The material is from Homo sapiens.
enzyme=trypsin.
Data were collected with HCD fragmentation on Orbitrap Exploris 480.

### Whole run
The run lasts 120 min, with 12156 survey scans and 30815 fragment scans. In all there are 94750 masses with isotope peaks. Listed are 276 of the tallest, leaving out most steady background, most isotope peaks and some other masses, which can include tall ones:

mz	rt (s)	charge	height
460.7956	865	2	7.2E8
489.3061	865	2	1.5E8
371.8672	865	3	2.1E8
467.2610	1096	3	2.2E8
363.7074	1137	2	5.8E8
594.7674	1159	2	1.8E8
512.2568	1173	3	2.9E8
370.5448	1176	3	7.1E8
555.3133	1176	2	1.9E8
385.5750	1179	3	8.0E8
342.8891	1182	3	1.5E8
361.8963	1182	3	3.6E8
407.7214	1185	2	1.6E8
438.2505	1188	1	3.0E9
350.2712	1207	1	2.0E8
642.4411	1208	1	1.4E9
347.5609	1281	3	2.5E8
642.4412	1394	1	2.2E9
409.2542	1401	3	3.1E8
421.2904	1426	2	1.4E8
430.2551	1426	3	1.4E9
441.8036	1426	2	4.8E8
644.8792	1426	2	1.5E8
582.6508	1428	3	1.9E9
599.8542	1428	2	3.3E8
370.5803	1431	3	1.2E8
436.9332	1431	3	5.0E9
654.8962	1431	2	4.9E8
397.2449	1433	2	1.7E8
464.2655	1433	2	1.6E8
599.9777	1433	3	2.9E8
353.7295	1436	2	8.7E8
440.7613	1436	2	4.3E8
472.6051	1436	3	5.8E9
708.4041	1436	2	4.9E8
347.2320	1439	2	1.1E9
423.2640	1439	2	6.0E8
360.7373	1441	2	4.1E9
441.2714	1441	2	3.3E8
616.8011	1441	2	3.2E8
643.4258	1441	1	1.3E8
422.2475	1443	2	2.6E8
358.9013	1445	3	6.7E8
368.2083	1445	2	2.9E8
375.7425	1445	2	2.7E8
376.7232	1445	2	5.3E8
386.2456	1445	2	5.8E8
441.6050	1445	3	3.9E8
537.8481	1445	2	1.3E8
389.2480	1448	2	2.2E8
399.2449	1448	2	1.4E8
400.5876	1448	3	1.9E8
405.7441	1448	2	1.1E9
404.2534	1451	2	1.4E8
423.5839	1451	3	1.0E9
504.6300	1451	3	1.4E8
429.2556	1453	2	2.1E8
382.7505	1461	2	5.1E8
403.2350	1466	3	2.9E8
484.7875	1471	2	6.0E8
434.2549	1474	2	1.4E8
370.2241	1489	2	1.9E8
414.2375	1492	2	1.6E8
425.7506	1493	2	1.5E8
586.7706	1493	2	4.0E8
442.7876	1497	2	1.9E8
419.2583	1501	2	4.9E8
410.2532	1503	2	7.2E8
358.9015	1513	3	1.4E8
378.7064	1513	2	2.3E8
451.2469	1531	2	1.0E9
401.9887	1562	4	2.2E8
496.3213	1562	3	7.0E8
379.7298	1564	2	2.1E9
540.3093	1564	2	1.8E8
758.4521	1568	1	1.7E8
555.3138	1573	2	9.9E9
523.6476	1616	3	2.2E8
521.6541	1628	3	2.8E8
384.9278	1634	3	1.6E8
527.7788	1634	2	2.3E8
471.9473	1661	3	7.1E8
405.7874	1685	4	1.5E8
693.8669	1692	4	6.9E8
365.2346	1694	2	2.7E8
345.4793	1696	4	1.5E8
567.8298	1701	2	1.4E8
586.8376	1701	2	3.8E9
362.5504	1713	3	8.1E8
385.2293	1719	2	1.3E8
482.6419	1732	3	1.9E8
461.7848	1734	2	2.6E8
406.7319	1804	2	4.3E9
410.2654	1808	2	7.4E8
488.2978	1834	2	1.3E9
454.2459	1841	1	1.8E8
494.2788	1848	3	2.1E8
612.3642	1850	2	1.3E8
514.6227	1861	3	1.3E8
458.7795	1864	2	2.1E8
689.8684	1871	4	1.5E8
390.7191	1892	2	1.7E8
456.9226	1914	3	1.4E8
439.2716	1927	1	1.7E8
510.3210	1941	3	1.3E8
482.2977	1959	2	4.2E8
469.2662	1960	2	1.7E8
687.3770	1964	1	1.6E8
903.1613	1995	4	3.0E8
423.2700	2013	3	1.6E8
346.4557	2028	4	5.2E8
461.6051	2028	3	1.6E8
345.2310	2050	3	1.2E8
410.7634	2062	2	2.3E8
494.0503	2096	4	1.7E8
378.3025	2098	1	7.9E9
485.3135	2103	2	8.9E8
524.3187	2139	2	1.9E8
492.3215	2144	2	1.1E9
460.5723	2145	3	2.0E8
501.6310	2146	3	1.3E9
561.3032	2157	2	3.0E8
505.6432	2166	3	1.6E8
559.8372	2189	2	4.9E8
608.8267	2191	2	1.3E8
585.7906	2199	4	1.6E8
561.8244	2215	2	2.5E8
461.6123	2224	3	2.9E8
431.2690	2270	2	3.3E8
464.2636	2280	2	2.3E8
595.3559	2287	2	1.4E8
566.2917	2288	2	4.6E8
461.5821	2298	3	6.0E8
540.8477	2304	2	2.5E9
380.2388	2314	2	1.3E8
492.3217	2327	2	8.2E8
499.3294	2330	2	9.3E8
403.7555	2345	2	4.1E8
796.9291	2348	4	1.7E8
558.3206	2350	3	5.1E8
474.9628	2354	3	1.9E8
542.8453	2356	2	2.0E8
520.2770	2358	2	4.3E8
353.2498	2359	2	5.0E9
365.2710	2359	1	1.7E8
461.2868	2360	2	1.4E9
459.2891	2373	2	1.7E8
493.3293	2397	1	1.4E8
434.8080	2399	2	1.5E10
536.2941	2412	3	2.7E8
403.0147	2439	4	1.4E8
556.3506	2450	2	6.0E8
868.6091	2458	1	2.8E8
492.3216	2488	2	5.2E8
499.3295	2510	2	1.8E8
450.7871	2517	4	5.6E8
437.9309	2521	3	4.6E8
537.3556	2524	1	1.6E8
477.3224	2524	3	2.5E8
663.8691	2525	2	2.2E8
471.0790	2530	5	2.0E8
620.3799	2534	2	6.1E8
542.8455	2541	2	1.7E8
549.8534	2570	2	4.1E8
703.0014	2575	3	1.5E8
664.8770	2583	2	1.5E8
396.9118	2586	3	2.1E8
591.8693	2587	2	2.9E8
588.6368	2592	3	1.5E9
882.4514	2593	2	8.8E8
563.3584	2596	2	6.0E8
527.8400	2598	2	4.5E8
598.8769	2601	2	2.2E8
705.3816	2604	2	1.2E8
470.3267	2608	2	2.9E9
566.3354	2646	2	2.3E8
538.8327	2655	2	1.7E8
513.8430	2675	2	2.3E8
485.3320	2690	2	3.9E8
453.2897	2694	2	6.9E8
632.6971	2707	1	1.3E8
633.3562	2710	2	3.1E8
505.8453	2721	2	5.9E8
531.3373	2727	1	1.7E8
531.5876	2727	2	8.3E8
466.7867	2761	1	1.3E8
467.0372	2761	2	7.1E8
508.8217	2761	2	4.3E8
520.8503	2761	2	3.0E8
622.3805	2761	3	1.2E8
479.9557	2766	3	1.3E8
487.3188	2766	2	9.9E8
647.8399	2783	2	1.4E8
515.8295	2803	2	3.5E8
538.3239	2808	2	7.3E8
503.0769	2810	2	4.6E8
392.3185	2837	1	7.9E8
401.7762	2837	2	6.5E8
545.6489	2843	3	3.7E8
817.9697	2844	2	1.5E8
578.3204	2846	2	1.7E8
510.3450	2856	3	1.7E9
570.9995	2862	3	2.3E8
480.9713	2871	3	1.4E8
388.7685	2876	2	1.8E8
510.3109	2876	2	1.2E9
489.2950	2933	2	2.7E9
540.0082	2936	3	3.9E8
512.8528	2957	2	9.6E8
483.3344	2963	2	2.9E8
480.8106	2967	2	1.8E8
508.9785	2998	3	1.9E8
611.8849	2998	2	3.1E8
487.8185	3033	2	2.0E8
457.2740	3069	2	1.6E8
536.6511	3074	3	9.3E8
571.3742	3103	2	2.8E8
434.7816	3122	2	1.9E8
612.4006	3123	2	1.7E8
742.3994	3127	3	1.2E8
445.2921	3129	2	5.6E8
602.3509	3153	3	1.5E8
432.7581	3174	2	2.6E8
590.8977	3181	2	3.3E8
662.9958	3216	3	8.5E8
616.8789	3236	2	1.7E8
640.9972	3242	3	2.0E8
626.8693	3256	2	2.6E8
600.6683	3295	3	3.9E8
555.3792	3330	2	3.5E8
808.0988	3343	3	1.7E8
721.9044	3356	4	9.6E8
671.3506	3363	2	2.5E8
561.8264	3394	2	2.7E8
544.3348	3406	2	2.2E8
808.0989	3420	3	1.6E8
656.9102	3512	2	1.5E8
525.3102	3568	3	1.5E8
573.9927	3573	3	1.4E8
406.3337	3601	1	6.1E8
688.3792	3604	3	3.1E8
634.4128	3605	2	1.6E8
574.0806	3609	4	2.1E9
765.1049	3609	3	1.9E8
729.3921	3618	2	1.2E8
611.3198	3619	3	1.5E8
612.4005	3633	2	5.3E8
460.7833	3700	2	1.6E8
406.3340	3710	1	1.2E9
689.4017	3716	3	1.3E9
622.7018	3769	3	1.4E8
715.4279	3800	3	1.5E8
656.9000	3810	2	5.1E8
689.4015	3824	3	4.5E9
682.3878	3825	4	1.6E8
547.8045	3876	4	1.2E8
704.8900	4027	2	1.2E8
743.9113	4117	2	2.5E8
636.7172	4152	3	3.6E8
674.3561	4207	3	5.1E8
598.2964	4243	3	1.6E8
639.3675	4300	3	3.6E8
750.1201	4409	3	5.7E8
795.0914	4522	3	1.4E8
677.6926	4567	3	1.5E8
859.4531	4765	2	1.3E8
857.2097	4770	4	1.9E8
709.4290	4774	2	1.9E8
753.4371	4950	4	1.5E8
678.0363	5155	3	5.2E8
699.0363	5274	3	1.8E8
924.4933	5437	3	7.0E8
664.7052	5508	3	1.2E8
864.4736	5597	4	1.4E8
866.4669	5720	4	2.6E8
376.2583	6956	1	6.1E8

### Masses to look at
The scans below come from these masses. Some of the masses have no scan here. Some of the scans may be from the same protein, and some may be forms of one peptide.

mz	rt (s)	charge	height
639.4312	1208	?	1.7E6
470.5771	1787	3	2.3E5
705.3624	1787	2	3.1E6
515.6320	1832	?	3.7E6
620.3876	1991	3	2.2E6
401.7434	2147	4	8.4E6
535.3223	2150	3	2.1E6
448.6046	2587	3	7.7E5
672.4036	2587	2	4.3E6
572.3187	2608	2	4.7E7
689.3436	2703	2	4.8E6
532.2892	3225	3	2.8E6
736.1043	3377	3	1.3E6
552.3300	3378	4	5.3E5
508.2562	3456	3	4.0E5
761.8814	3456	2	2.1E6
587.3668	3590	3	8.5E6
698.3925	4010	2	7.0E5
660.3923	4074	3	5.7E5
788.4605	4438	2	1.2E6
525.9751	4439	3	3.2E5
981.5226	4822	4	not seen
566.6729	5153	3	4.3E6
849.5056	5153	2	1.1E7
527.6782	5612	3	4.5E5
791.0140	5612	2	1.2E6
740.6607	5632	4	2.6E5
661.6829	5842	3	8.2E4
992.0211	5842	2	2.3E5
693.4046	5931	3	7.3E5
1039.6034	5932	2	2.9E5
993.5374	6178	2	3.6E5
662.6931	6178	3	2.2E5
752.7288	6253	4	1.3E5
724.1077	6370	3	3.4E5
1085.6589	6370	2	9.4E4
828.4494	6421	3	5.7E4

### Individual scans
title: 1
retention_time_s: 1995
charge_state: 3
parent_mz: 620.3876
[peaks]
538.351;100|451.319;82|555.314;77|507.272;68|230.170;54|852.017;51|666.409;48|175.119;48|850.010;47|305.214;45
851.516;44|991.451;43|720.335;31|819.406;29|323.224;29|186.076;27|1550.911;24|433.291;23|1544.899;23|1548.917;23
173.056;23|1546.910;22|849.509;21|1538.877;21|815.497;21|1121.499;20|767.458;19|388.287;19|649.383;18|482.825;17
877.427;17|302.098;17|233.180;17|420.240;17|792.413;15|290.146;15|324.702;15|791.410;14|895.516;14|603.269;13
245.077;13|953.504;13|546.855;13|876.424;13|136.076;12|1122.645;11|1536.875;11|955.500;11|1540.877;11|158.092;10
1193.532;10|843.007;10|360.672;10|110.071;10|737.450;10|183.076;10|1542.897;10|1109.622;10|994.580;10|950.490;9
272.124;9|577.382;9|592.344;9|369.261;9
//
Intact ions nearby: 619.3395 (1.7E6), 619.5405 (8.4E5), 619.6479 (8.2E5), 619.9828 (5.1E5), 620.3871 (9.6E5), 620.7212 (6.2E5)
Putative IDs:
- (tmtpro)-K(tmtpro)QVQTSQK(tmtpro) - high, 95%
Peak annotations:
451.319: y1
666.409: y3
767.458: y4
895.516: y5
994.580: y6
1122.645: y7
369.261: b1++
433.291: b2++
482.825: b3++
546.855: b4++
649.383: y3-NH3
324.702: y3-H2O++
305.214: intact tag

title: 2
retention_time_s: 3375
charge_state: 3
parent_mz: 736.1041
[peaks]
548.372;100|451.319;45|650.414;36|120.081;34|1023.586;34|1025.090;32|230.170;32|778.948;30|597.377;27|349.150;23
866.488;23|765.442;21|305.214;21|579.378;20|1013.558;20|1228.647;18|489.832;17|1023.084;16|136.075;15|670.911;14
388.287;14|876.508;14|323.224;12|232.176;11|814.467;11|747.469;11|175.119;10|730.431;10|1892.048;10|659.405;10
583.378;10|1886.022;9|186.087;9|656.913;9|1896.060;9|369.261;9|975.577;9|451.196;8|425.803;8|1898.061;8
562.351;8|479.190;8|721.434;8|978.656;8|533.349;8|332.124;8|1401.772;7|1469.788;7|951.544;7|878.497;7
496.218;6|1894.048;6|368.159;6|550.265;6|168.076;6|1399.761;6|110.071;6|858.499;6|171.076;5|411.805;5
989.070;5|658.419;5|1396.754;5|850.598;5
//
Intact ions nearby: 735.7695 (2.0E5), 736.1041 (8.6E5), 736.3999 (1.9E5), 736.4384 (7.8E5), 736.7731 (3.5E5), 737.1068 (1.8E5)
Putative IDs:
- (tmtpro)-K(tmtpro)IQSQFTDAQK(tmtpro) - very high, 99%
Peak annotations:
451.319: y1
579.378: y2
650.414: y3
765.442: y4
866.488: y5
1013.558: y6
1228.647: y8
1469.788: y10
369.261: b1++
850.598: b2
425.803: b2++
978.656: b3
489.832: b3++
533.349: b4++
597.377: b5++
670.911: b6++
721.434: b7++
778.948: b8++
814.467: b9++
878.497: b10++
562.351: y2-NH3
730.431: precursor-NH3+++
120.081: imm(F)
305.214: intact tag

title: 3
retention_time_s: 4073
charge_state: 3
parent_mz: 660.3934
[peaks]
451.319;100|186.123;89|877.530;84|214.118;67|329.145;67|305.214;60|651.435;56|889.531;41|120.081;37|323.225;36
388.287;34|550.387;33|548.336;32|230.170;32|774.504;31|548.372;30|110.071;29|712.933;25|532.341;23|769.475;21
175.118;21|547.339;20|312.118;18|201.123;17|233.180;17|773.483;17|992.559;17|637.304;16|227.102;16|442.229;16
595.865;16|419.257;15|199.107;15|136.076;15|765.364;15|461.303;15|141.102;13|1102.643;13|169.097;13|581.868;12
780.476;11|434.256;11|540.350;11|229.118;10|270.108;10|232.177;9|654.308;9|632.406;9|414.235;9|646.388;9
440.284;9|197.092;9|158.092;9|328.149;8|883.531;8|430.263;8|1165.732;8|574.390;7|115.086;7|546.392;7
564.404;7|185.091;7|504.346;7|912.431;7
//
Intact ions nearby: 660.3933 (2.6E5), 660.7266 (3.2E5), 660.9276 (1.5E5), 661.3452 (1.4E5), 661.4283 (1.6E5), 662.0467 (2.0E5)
Putative IDs:
- NVDILK(tmtpro)DPETVK(tmtpro) - very high, 99%
Peak annotations:
451.319: y1
550.387: y2
651.435: y3
780.476: y4
877.530: y5
992.559: y6
712.933: y7++
769.475: y8++
883.531: y10++
214.118: b2
329.145: b3
442.229: b4
1102.643: b7
430.263: y5-H2O++
197.092: b2-NH3
312.118: b3-NH3
186.123: a2
414.235: a4
199.107: PE-CO internal
201.123: TV internal
227.102: PE internal
229.118: DI internal
328.149: PET internal
546.392: LK(tmtpro) internal
548.336: K(tmtpro)D internal
774.504: DILK(tmtpro) internal
305.214: intact tag

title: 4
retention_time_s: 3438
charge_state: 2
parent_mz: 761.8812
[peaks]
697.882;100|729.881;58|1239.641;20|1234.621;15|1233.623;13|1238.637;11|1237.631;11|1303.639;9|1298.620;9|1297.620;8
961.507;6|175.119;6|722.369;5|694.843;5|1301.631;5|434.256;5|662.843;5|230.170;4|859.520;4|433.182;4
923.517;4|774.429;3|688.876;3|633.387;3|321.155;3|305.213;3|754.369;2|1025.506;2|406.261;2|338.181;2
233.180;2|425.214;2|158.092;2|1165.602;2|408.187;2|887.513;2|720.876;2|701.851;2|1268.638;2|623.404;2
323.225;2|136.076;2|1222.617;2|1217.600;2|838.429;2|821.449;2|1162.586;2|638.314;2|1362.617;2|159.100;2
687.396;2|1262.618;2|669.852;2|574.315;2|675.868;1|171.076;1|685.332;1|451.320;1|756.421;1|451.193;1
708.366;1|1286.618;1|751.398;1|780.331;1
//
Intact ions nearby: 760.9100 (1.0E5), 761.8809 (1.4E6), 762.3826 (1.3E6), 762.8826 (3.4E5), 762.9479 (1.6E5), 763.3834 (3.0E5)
Putative IDs:
- (tmtpro)-EGM(ox)LSIM(ox)SYR - high, 90%
Peak annotations:
175.119: y1
338.181: y2
425.214: y3
685.332: y5
434.256: b1
638.314: b3
751.398: b4
838.429: b5
158.092: y1-NH3
321.155: y2-NH3
408.187: y3-NH3
708.366: y6-CH4SO
821.449: y7-CH4SO
1025.506: y9-CH4SO
574.315: b3-CH4SO
687.396: b4-CH4SO
774.429: b5-CH4SO
887.513: b6-CH4SO
406.261: a1
729.881: precursor-CH4SO++
136.076: imm(Y)
305.213: intact tag

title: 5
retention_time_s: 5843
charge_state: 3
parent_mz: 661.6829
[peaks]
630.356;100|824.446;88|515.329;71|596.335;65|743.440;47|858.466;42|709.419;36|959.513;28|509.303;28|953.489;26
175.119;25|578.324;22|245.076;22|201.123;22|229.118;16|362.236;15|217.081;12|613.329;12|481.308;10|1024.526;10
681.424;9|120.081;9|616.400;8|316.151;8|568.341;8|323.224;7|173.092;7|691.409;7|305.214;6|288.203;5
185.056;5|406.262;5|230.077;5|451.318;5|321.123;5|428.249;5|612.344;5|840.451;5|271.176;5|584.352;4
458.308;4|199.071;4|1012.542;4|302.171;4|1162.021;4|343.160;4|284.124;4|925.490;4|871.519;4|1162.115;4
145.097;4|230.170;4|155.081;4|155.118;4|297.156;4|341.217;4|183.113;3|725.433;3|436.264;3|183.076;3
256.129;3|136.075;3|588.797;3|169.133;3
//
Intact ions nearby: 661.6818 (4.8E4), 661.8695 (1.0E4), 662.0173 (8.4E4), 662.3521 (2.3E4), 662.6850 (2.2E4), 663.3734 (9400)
Putative IDs:
- (tmtpro)-GFSLDEATN(deam)LN(deam)GGLLR - very high, 99%
Peak annotations:
175.119: y1
288.203: y2
458.308: y4
515.329: y5
630.356: y6
743.440: y7
858.466: y8
959.513: y9
362.236: b1
509.303: b2
596.335: b3
709.419: b4
824.446: b5
953.489: b6
1024.526: b7
271.176: y2-NH3
613.329: y6-NH3
1012.542: y10-H2O
578.324: b3-H2O
691.409: b4-H2O
481.308: a2
568.341: a3
681.424: a4
925.490: a6
145.097: AT-CO internal
155.081: AT-H2O internal
173.092: AT internal
183.113: SL-H2O internal
199.071: TN(deam)-H2O internal
201.123: SL internal
217.081: TN(deam) internal
229.118: LD internal
230.077: N(deam)GG internal
245.076: DE internal
316.151: SLD internal
341.217: GGLL internal
343.160: LN(deam)GG internal
120.081: imm(F)
305.214: intact tag

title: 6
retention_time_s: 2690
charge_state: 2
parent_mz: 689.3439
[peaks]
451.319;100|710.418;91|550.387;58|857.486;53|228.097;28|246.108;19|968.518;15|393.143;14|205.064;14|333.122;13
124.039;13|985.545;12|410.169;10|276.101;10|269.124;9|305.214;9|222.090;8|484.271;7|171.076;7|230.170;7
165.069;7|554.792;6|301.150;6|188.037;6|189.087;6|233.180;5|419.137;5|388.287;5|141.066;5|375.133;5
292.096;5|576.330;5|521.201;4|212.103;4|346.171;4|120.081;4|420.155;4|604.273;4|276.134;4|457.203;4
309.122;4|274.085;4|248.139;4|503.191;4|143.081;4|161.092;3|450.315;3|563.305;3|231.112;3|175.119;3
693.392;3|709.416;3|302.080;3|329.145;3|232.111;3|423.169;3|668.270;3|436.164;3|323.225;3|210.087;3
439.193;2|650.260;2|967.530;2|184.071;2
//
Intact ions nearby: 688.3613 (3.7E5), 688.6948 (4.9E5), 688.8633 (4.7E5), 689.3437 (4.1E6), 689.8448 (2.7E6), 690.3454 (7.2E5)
Putative IDs:
- TSGM(ox)QFC(cam)VK(tmtpro) - very high, 99%
Peak annotations:
451.319: y1
550.387: y2
710.418: y3
857.486: y4
985.545: y5
189.087: b2
246.108: b3
393.143: b4
521.201: b5
668.270: b6
693.392: y3-NH3
968.518: y5-NH3
171.076: b2-H2O
228.097: b3-H2O
329.145: b4-CH4SO
375.133: b4-H2O
457.203: b5-CH4SO
503.191: b5-H2O
604.273: b6-CH4SO
650.260: b6-H2O
161.092: a2
205.064: GM(ox) internal
248.139: QF-CO internal
274.085: SGM(ox)-H2O internal
276.101: M(ox)Q internal
276.134: QF internal
292.096: SGM(ox) internal
333.122: GM(ox)Q internal
420.155: SGM(ox)Q internal
423.169: M(ox)QF internal
436.164: QFC(cam) internal
120.081: imm(F)
305.214: intact tag

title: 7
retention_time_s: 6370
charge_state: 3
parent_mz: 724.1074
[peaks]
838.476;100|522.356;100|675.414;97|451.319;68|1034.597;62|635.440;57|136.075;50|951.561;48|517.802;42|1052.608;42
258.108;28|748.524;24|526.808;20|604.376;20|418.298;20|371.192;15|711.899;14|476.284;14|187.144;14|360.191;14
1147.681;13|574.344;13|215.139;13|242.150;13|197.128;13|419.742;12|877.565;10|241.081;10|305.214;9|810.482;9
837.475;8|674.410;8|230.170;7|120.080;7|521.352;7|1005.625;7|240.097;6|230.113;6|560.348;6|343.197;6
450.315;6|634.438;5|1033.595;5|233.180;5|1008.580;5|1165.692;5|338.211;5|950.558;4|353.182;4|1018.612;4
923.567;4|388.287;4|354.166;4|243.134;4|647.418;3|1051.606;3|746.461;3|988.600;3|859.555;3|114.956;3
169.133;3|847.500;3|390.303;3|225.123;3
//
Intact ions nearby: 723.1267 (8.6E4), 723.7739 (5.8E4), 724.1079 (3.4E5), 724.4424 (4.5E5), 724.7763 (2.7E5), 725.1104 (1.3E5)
Putative IDs:
- (tmtpro)-LWAYLTIQELLAK(tmtpro) - very high, 99%
Peak annotations:
451.319: y1
522.356: y2
635.440: y3
748.524: y4
877.565: y5
1005.625: y6
418.298: b1
604.376: b2
675.414: b3
838.476: b4
951.561: b5
1052.608: b6
1165.692: b7
859.555: y5-H2O
988.600: y6-NH3
1034.597: b6-H2O
1147.681: b7-H2O
390.303: a1
647.418: a3
810.482: a4
923.567: a5
187.144: LT-CO internal
197.128: LT-H2O internal
215.139: LT internal
225.123: EL-H2O internal
230.113: QE-CO internal
240.097: QE-H2O internal
242.150: IQ internal
243.134: EL internal
258.108: QE internal
343.197: TIQ internal
353.182: IQE-H2O internal
371.192: IQE internal
136.075: imm(Y)
305.214: intact tag

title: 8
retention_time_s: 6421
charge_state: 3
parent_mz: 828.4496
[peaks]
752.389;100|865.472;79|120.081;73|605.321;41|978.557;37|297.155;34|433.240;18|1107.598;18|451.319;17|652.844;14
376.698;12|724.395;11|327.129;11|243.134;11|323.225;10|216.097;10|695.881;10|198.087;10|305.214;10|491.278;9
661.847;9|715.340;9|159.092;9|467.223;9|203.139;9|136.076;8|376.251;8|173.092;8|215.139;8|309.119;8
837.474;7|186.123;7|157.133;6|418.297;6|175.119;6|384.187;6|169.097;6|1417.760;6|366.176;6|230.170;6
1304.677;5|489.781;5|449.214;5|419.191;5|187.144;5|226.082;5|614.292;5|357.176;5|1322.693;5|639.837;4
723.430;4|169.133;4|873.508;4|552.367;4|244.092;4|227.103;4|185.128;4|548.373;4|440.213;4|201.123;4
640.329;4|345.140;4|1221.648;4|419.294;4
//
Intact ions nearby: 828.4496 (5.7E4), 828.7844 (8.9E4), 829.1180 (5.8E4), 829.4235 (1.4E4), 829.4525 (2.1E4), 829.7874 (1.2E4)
Putative IDs:
- (tmtpro)-ADNFLLENTLPAQSTFTLAI - very high, 99%
Peak annotations:
203.139: y2
376.251: b1
491.278: b2
605.321: b3
752.389: b4
865.472: b5
978.557: b6
1107.598: b7
1221.648: b8
1322.693: b9
185.128: y2-H2O
1304.677: b9-H2O
1417.760: b10-H2O
724.395: a4
837.474: a5
169.097: PA internal
187.144: TL-CO internal
198.087: NT-H2O internal
215.139: TL internal
216.097: NT internal
226.082: EN-H2O internal
243.134: LE internal
244.092: EN internal
297.155: PAQ internal
327.129: ENT-H2O internal
345.140: ENT internal
357.176: LEN internal
384.187: PAQS internal
120.081: imm(F)
305.214: intact tag

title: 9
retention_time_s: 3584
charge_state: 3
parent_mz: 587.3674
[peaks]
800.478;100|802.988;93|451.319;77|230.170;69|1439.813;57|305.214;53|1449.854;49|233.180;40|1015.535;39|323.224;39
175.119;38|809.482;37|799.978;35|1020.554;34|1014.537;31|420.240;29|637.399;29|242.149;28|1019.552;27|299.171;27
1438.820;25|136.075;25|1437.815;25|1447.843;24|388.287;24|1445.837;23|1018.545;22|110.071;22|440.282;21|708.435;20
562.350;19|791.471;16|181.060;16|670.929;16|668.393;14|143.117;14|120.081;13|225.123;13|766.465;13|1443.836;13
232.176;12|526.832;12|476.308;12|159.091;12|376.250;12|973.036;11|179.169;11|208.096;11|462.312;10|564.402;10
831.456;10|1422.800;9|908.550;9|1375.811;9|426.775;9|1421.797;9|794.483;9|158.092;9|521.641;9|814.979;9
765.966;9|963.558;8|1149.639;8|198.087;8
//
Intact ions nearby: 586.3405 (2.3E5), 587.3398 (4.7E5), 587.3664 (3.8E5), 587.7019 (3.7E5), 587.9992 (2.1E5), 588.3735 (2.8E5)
Putative IDs:
- (tmtpro)-DK(tmtpro)VTAWK(tmtpro) - very high, 99%
Peak annotations:
451.319: y1
637.399: y2
708.435: y3
809.482: y4
908.550: y5
670.929: y6++
420.240: b1
426.775: b2++
476.308: b3++
526.832: b4++
562.350: b5++
791.471: y4-H2O
159.091: imm(W)
305.214: intact tag

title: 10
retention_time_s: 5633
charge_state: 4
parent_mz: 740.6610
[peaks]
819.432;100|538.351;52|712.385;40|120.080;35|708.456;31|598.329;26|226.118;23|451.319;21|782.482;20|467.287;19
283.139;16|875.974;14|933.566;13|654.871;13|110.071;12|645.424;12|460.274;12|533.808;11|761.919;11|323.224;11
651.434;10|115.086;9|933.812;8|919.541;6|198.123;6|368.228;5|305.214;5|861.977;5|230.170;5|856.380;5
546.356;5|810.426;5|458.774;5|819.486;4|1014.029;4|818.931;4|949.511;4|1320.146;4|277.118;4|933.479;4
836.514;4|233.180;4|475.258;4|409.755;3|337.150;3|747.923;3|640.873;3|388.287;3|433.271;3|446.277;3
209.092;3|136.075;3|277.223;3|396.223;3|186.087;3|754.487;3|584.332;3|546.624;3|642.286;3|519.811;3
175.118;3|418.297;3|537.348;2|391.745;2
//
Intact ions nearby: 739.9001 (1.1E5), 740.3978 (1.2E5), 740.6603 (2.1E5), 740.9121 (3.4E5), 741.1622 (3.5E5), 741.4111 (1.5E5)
Putative IDs:
- (tmtpro)-QLVHHFEIDVDIFEPQGISK(tmtpro) - very high, 99%
Peak annotations:
451.319: y1
538.351: y2
651.434: y3
708.456: y4
836.514: y5
933.566: y6
467.287: y6++
433.271: b1
546.356: b2
645.424: b3
782.482: b4
391.745: b4++
919.541: b5
460.274: b5++
533.808: b6++
598.329: b7++
654.871: b8++
712.385: b9++
475.258: b9+++
761.919: b10++
819.432: b11++
546.624: b11+++
875.974: b12++
949.511: b13++
1014.029: b14++
819.486: y5-NH3
409.755: y5-H2O++
458.774: y6-NH3++
810.426: b11-H2O++
754.487: a4
186.087: QG internal
198.123: PQ-CO internal
226.118: PQ internal
277.118: FE internal
283.139: PQG internal
396.223: PQGI internal
110.071: imm(H)
120.080: imm(F)
305.214: intact tag

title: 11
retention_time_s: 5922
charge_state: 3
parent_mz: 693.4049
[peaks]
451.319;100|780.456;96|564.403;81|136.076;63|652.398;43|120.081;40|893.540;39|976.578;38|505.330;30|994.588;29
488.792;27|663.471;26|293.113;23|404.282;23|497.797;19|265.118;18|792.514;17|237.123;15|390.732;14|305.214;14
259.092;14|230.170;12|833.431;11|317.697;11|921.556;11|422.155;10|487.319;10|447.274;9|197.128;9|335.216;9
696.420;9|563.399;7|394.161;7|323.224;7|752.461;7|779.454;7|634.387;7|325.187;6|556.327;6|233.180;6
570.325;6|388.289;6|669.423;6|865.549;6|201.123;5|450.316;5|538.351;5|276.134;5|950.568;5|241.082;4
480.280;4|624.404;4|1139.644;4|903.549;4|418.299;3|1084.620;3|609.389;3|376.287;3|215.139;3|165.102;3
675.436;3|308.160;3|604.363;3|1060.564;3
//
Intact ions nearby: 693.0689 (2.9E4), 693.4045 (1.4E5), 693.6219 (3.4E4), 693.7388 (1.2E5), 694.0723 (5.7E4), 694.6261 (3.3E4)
Putative IDs:
- (tmtpro)-VTFQLTYEEVLK(tmtpro) - very high, 99%
Peak annotations:
451.319: y1
564.403: y2
663.471: y3
792.514: y4
921.556: y5
1084.620: y6
404.282: b1
505.330: b2
652.398: b3
780.456: b4
893.540: b5
994.588: b6
903.549: y5-H2O
487.319: b2-H2O
634.387: b3-H2O
976.578: b6-H2O
1139.644: b7-H2O
376.287: a1
624.404: a3
752.461: a4
865.549: a5
197.128: LT-H2O internal
215.139: LT internal
237.123: TY-CO internal
241.082: EE-H2O internal
259.092: EE internal
265.118: TY internal
276.134: FQ internal
293.113: YE internal
394.161: TYE internal
422.155: YEE internal
120.081: imm(F)
136.076: imm(Y)
305.214: intact tag

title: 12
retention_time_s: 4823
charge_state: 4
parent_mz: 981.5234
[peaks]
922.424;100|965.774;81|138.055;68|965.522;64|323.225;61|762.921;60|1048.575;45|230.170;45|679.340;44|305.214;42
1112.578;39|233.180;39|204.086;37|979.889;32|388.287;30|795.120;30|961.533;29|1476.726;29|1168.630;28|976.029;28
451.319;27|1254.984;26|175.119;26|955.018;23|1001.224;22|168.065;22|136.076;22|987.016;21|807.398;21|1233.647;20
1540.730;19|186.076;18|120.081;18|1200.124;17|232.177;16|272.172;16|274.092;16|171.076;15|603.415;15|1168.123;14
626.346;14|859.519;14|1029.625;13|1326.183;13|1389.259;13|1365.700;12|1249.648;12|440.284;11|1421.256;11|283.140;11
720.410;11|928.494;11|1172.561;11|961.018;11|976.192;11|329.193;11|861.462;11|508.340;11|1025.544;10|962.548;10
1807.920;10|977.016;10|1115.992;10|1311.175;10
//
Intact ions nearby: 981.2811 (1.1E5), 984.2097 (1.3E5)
Putative IDs:
- (tmtpro)-GMADQDGLK(tmtpro)PTIDK(tmtpro)PSEDSPPLEM(ox)LGPR - high, 90%
Peak annotations:
175.119: y1
272.172: y2
329.193: y3
928.494: y8
1025.544: y9
1112.578: y10
1540.730: y14
987.016: y15++
1200.124: y19++
1001.224: y22+++
679.340: b4
807.398: b5
922.424: b6
762.921: b9++
976.029: b13++
795.120: b14+++
1048.575: y10-CH4SO
1476.726: y14-CH4SO
955.018: y15-CH4SO++
1168.123: y19-CH4SO++
965.522: precursor-CH4SO++++
977.016: precursor-H2O++++
603.415: GLK(tmtpro) internal
859.519: PTIDK(tmtpro) internal
305.214: intact tag
965.774: precursor-CH4SO++++ isotope
1168.630: y19-CH4SO++ isotope

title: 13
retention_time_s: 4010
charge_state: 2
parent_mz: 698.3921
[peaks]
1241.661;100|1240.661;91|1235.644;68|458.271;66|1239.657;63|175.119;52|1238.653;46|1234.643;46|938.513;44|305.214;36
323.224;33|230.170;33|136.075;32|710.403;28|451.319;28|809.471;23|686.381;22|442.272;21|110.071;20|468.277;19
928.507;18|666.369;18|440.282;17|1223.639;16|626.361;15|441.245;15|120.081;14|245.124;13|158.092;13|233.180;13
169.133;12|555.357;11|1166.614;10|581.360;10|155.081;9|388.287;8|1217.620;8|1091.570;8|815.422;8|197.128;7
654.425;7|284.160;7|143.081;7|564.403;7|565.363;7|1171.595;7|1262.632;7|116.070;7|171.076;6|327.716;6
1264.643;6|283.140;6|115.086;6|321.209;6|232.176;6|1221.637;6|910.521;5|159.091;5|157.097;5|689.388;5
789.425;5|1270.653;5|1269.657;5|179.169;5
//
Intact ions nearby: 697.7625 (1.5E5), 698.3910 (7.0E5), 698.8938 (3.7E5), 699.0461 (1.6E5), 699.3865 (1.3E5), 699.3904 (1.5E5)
Putative IDs:
- (tmtpro)-YLEVEPVSR - very high, 99%
Peak annotations:
175.119: y1
458.271: y4
686.381: y6
815.422: y7
928.507: y8
468.277: b1
581.360: b2
710.403: b3
809.471: b4
938.513: b5
158.092: y1-NH3
245.124: y2-NH3
441.245: y4-NH3
440.282: a1
910.521: a5
689.388: precursor-H2O++
284.160: PVS internal
136.075: imm(Y)
305.214: intact tag

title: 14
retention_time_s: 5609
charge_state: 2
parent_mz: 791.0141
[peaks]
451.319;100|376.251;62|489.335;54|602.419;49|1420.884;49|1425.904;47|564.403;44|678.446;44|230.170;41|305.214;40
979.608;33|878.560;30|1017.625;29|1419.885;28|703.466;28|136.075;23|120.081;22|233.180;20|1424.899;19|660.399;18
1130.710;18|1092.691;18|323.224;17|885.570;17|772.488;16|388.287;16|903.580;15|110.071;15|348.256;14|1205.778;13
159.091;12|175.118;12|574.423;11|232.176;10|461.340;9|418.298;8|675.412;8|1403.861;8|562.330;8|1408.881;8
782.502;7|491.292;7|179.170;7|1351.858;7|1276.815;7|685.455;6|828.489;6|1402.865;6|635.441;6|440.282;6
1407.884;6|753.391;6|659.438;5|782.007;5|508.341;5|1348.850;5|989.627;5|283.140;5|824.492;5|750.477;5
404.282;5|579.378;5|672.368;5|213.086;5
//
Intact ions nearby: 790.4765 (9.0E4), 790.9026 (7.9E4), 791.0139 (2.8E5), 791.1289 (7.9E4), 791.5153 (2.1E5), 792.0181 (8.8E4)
Putative IDs:
- (tmtpro)-ALLTSLNLK(tmtpro) - very high, 99%
Peak annotations:
451.319: y1
564.403: y2
678.446: y3
878.560: y5
979.608: y6
1092.691: y7
1205.778: y8
376.251: b1
489.335: b2
602.419: b3
703.466: b4
903.580: b6
1017.625: b7
1130.710: b8
685.455: b4-H2O
772.488: b5-H2O
885.570: b6-H2O
348.256: a1
461.340: a2
574.423: a3
989.627: a7
782.007: precursor-H2O++
782.502: precursor-NH3++
305.214: intact tag

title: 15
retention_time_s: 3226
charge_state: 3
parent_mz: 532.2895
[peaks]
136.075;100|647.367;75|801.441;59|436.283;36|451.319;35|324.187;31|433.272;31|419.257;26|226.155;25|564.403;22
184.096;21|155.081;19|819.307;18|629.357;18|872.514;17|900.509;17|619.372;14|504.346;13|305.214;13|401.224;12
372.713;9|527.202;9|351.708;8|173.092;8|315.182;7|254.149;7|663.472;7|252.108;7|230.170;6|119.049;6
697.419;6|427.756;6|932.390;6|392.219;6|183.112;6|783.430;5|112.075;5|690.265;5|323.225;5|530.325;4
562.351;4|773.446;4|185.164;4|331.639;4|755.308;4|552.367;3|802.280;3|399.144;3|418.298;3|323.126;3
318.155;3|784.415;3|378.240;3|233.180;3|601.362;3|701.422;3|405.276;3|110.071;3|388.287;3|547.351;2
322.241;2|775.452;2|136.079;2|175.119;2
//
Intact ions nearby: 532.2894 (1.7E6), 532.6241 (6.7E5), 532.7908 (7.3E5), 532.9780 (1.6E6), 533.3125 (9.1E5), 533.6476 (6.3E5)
Putative IDs:
- NHM(ox)QYEIVIK(tmtpro) - very high, 99%
Peak annotations:
451.319: y1
564.403: y2
663.472: y3
252.108: b2
399.144: b3
527.202: b4
690.265: b5
819.307: b6
932.390: b7
755.308: b6-CH4SO
802.280: b6-NH3
110.071: imm(H)
136.075: imm(Y)
305.214: intact tag

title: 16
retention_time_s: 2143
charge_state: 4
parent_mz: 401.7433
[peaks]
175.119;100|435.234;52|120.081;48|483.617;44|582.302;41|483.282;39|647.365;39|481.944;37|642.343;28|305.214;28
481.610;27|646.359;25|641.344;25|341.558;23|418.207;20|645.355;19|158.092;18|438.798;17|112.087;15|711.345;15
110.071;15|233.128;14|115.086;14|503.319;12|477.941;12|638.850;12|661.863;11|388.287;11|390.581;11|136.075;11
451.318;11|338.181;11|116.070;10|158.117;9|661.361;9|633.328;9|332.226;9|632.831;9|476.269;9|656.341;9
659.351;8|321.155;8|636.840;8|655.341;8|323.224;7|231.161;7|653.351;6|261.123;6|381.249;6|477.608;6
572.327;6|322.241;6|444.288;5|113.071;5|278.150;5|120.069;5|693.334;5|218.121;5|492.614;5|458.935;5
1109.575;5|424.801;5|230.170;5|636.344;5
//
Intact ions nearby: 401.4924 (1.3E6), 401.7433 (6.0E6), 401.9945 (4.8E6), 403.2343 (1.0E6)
Putative IDs:
- (tmtpro)-RK(tmtpro)EFPYR - very high, 99%
Peak annotations:
175.119: y1
338.181: y2
435.234: y3
218.121: y3++
582.302: y4
711.345: y5
572.327: y6++
231.161: b1++
341.558: b3+++
390.581: b4+++
158.092: y1-NH3
321.155: y2-NH3
418.207: y3-NH3
693.334: y5-H2O
438.798: b2-NH3++
503.319: b3-NH3++
233.128: PY-CO internal
261.123: PY internal
112.087: imm(R-NH3)
120.081: imm(F)
136.075: imm(Y)
305.214: intact tag

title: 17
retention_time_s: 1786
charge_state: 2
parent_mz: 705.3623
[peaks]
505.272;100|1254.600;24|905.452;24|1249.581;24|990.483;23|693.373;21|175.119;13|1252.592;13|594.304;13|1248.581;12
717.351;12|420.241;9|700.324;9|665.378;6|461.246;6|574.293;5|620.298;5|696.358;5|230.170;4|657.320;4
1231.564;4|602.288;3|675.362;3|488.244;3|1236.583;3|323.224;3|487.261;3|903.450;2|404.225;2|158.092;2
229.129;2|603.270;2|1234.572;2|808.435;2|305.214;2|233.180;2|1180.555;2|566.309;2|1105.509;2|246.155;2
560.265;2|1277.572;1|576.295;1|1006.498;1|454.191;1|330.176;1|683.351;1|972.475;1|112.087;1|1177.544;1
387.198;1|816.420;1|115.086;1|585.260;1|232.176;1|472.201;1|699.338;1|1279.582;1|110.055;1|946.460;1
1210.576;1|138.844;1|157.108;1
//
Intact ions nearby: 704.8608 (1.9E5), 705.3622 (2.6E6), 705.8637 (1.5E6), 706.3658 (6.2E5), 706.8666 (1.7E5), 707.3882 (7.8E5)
Putative IDs:
- (tmtpro)-DSSVPN(deam)TGTAR - very high, 99%
Peak annotations:
175.119: y1
246.155: y2
404.225: y4
505.272: y5
620.298: y6
717.351: y7
816.420: y8
903.450: y9
990.483: y10
420.241: b1
594.304: b3
693.373: b4
905.452: b6
1006.498: b7
157.108: y1-H2O
158.092: y1-NH3
229.129: y2-NH3
330.176: y3-NH3
387.198: y4-NH3
487.261: y5-H2O
488.244: y5-NH3
602.288: y6-H2O
603.270: y6-NH3
699.338: y7-H2O
700.324: y7-NH3
972.475: y10-H2O
576.295: b3-H2O
675.362: b4-H2O
566.309: a3
665.378: a4
696.358: precursor-H2O++
472.201: PN(deam)TGT internal
112.087: imm(R-NH3)
305.214: intact tag

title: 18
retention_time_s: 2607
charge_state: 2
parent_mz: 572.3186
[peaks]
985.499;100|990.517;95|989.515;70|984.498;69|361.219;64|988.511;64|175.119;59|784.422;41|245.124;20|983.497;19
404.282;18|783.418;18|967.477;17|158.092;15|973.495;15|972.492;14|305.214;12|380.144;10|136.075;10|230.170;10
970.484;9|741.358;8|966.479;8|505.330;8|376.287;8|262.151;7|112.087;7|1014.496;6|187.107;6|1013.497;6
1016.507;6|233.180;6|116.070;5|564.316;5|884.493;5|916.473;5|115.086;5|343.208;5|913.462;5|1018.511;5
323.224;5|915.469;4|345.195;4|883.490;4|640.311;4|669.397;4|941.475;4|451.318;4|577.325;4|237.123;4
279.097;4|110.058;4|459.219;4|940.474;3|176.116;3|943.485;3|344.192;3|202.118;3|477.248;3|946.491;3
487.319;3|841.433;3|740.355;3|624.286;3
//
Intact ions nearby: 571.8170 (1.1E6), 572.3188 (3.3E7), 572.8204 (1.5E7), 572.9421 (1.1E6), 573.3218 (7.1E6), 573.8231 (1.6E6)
Putative IDs:
- (tmtpro)-VTYDVSR - very high, 98%
Peak annotations:
175.119: y1
262.151: y2
361.219: y3
740.355: y6
404.282: b1
505.330: b2
783.418: b4
158.092: y1-NH3
245.124: y2-NH3
343.208: y3-H2O
344.192: y3-NH3
459.219: y4-NH3
487.319: b2-H2O
376.287: a1
380.144: TYD internal
112.087: imm(R-NH3)
136.075: imm(Y)
305.214: intact tag

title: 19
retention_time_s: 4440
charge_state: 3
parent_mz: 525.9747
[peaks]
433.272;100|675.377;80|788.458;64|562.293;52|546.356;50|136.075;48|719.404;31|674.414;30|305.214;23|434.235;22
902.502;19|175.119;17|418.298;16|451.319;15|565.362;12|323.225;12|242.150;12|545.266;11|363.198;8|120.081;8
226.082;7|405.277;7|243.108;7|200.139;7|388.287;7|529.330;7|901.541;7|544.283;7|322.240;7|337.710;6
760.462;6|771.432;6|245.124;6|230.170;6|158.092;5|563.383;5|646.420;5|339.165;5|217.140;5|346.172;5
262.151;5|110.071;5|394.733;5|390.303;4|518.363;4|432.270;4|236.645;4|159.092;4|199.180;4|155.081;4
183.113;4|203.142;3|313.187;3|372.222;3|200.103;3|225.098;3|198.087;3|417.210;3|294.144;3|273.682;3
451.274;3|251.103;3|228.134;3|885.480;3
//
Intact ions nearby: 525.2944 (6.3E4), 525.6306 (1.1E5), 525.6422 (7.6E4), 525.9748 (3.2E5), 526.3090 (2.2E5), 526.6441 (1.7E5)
Putative IDs:
- (tmtpro)-QLQNIIQATSR - very high, 99%
Peak annotations:
175.119: y1
262.151: y2
363.198: y3
434.235: y4
562.293: y5
675.377: y6
394.733: y7++
902.502: y8
433.272: b1
546.356: b2
674.414: b3
788.458: b4
901.541: b5
158.092: y1-NH3
245.124: y2-NH3
346.172: y3-NH3
417.210: y4-NH3
544.283: y5-H2O
545.266: y5-NH3
885.480: y8-NH3
529.330: b2-NH3
771.432: b4-NH3
405.277: a1
518.363: a2
646.420: a3
760.462: a4
200.103: QA internal
200.139: NI-CO internal
228.134: NI internal
242.150: LQ internal
243.108: QN internal
313.187: IQA internal
305.214: intact tag

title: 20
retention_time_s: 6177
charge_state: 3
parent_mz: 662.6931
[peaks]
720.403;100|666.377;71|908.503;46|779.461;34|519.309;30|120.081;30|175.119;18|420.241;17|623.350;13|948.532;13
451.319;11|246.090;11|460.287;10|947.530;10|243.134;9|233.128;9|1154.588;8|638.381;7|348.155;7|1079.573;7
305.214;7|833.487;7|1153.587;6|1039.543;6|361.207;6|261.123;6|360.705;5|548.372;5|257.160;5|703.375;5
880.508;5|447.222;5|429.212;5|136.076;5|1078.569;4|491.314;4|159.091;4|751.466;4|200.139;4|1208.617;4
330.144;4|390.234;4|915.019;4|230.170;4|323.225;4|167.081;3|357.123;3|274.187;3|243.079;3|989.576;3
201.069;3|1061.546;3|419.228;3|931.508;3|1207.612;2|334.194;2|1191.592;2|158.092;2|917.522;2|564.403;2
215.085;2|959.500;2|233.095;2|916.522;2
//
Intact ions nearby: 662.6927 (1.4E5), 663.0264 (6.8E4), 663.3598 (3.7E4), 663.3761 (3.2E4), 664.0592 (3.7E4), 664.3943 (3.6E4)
Putative IDs:
- (tmtpro)-DVFLEMNIPYSVVR - very high, 99%
Peak annotations:
175.119: y1
274.187: y2
460.287: y4
623.350: y5
720.403: y6
360.705: y6++
833.487: y7
947.530: y8
1078.569: y9
1207.612: y10
420.241: b1
519.309: b2
666.377: b3
779.461: b4
908.503: b5
1039.543: b6
1153.587: b7
158.092: y1-NH3
257.160: y2-NH3
703.375: y6-NH3
1061.546: y9-NH3
491.314: a2
638.381: a3
751.466: a4
880.508: a5
233.128: PY-CO internal
243.134: LE internal
246.090: MN internal
261.123: PY internal
330.144: PYS-H2O internal
348.155: PYS internal
447.222: PYSV internal
120.081: imm(F)
136.076: imm(Y)
305.214: intact tag
1154.588: b7 isotope

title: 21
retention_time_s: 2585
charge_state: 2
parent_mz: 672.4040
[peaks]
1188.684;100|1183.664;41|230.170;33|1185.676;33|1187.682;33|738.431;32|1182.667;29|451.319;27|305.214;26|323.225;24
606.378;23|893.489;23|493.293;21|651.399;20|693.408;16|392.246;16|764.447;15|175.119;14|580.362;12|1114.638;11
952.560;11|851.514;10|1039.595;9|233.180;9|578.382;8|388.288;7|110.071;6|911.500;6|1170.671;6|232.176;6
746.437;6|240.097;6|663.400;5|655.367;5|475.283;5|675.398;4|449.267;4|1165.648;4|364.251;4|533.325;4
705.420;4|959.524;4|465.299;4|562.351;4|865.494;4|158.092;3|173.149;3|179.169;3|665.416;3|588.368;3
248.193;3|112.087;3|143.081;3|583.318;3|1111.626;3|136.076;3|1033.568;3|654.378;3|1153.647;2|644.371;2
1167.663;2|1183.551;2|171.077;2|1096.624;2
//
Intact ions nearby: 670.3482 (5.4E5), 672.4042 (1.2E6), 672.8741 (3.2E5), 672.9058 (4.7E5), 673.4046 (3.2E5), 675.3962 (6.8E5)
Putative IDs:
- (tmtpro)-STISAEK(tmtpro) - very high, 99%
Peak annotations:
451.319: y1
580.362: y2
651.399: y3
738.431: y4
851.514: y5
952.560: y6
392.246: b1
493.293: b2
606.378: b3
693.408: b4
764.447: b5
893.489: b6
562.351: y2-H2O
475.283: b2-H2O
588.368: b3-H2O
675.398: b4-H2O
746.437: b5-H2O
364.251: a1
465.299: a2
578.382: a3
665.416: a4
865.494: a6
663.400: precursor-H2O++
305.214: intact tag

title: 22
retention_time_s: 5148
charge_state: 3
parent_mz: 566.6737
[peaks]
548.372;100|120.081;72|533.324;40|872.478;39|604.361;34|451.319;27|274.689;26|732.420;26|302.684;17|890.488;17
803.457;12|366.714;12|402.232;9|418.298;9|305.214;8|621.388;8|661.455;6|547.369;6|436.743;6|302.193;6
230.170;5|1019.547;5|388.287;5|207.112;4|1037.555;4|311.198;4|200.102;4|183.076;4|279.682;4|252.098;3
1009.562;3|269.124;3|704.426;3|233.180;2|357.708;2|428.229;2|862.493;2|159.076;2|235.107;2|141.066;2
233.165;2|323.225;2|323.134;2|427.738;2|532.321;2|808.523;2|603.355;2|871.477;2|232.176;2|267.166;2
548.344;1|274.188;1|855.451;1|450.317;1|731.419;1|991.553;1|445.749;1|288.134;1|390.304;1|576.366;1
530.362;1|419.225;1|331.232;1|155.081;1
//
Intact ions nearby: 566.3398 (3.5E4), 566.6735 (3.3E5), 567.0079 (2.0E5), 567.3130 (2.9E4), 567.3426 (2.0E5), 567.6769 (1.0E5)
Putative IDs:
- (tmtpro)-LDAQASFLPK(tmtpro) - very high, 99%
Peak annotations:
451.319: y1
548.372: y2
274.689: y2++
661.455: y3
331.232: y3++
808.523: y4
418.298: b1
533.324: b2
604.361: b3
732.420: b4
803.457: b5
890.488: b6
1037.555: b7
530.362: y2-H2O
872.478: b6-H2O
1019.547: b7-H2O
390.304: a1
576.366: a3
704.426: a4
862.493: a6
1009.562: a7
141.066: AS-H2O internal
159.076: AS internal
200.102: AQ internal
207.112: SF-CO internal
235.107: SF internal
120.081: imm(F)
305.214: intact tag

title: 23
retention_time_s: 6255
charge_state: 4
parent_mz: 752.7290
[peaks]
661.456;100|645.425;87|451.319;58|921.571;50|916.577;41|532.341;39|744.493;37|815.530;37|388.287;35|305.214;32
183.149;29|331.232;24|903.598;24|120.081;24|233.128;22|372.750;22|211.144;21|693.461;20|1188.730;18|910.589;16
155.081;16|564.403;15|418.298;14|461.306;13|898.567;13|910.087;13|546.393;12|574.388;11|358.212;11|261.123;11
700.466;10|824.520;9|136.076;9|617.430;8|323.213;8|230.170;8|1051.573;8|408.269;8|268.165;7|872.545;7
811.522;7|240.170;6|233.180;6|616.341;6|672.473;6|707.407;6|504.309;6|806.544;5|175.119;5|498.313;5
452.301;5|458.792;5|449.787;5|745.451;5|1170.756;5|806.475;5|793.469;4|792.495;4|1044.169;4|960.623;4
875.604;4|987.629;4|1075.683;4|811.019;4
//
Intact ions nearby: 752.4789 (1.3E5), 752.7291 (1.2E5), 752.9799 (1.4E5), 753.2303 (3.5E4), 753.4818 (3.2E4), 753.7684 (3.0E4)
Putative IDs:
- (tmtpro)-LNLVATPLFLK(tmtpro)PGIPYPIK(tmtpro) picked at isotope +1 - very high, 99%
Peak annotations:
451.319: y1
564.403: y2
661.456: y3
331.232: y3++
824.520: y4
921.571: y5
1188.730: y8
811.019: y9++
418.298: b1
532.341: b2
645.425: b3
744.493: b4
815.530: b5
916.577: b6
910.087: b11++
546.393: y2-H2O
898.567: b6-H2O
617.430: a3
155.081: PG internal
183.149: PL-CO internal
211.144: PL internal
233.128: PY-CO internal
261.123: PY internal
268.165: PGI internal
358.212: PLF internal
693.461: FLK(tmtpro) internal
700.466: LK(tmtpro)PG internal
806.544: LFLK(tmtpro) internal
903.598: PLFLK(tmtpro) internal
120.081: imm(F)
136.076: imm(Y)
305.214: intact tag
811.522: y9++ isotope
910.589: b11++ isotope

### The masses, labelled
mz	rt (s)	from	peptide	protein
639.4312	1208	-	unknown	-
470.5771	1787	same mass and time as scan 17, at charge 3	(tmtpro)-DSSVPN(deam)TGTAR	C5
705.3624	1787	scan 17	(tmtpro)-DSSVPN(deam)TGTAR	C5
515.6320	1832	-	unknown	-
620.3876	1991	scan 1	(tmtpro)-K(tmtpro)QVQTSQK(tmtpro)	DSP
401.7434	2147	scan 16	(tmtpro)-RK(tmtpro)EFPYR	C5
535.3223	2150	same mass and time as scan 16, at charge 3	(tmtpro)-RK(tmtpro)EFPYR	C5
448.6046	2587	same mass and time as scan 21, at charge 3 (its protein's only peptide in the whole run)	(tmtpro)-STISAEK(tmtpro)	CFHR2 (rests on one peptide)
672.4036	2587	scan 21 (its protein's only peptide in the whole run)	(tmtpro)-STISAEK(tmtpro)	CFHR2 (rests on one peptide)
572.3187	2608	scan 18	(tmtpro)-VTYDVSR	ITIH1
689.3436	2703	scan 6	TSGM(ox)QFC(cam)VK(tmtpro)	C5
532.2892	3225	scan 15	NHM(ox)QYEIVIK(tmtpro)	ITIH1
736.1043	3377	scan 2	(tmtpro)-K(tmtpro)IQSQFTDAQK(tmtpro)	DSP
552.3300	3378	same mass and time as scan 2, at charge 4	(tmtpro)-K(tmtpro)IQSQFTDAQK(tmtpro)	DSP
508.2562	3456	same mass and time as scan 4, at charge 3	(tmtpro)-EGM(ox)LSIM(ox)SYR	C5
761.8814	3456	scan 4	(tmtpro)-EGM(ox)LSIM(ox)SYR	C5
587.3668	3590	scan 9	(tmtpro)-DK(tmtpro)VTAWK(tmtpro)	ITIH1
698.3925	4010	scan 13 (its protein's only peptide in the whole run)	(tmtpro)-YLEVEPVSR	ERG28 (rests on one peptide)
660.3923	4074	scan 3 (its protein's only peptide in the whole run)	NVDILK(tmtpro)DPETVK(tmtpro)	XPO1 (rests on one peptide)
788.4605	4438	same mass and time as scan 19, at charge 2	(tmtpro)-QLQNIIQATSR	DSP
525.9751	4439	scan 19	(tmtpro)-QLQNIIQATSR	DSP
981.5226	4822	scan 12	(tmtpro)-GMADQDGLK(tmtpro)PTIDK(tmtpro)PSEDSPPLEM(ox)LGPR	ITIH1
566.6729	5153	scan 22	(tmtpro)-LDAQASFLPK(tmtpro)	ITIH1
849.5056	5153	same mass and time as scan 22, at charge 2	(tmtpro)-LDAQASFLPK(tmtpro)	ITIH1
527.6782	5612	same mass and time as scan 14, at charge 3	(tmtpro)-ALLTSLNLK(tmtpro)	C5
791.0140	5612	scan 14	(tmtpro)-ALLTSLNLK(tmtpro)	C5
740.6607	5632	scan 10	(tmtpro)-QLVHHFEIDVDIFEPQGISK(tmtpro)	ITIH1
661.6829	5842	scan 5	(tmtpro)-GFSLDEATN(deam)LN(deam)GGLLR	ITIH1
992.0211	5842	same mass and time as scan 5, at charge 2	(tmtpro)-GFSLDEATN(deam)LN(deam)GGLLR	ITIH1
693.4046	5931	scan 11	(tmtpro)-VTFQLTYEEVLK(tmtpro)	ITIH1
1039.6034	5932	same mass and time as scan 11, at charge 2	(tmtpro)-VTFQLTYEEVLK(tmtpro)	ITIH1
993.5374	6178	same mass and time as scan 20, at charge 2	(tmtpro)-DVFLEMNIPYSVVR	C5
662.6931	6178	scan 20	(tmtpro)-DVFLEMNIPYSVVR	C5
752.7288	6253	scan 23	(tmtpro)-LNLVATPLFLK(tmtpro)PGIPYPIK(tmtpro) picked at isotope +1	C5
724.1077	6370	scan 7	(tmtpro)-LWAYLTIQELLAK(tmtpro)	ITIH1
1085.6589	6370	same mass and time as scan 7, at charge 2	(tmtpro)-LWAYLTIQELLAK(tmtpro)	ITIH1
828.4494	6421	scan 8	(tmtpro)-ADNFLLENTLPAQSTFTLAI	C5

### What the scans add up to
- Scans 1, 2 and 19: 3 peptides of Desmoplakin (DSP, P15924). These scans cover residues 271-281, 607-617 and 2451-2458 of its 2871 residues.
- Scans 4, 6, 8, 14, 16, 17, 20 and 23: 8 peptides of Complement C5 (C5, P01031). These scans cover residues 354-372, 822-835, 850-858, 956-962, 1051-1060, 1171-1190, 1236-1246 and 1254-1262 of its 1676 residues.
- Scans 5, 7, 9, 10, 11, 12, 15, 18 and 22: 9 peptides of Inter-alpha-trypsin inhibitor heavy chain H1 (ITIH1, P19827). These scans cover residues 115-121, 158-169, 171-180, 185-214, 258-264, 361-376, 565-577 and 613-640 of its 911 residues.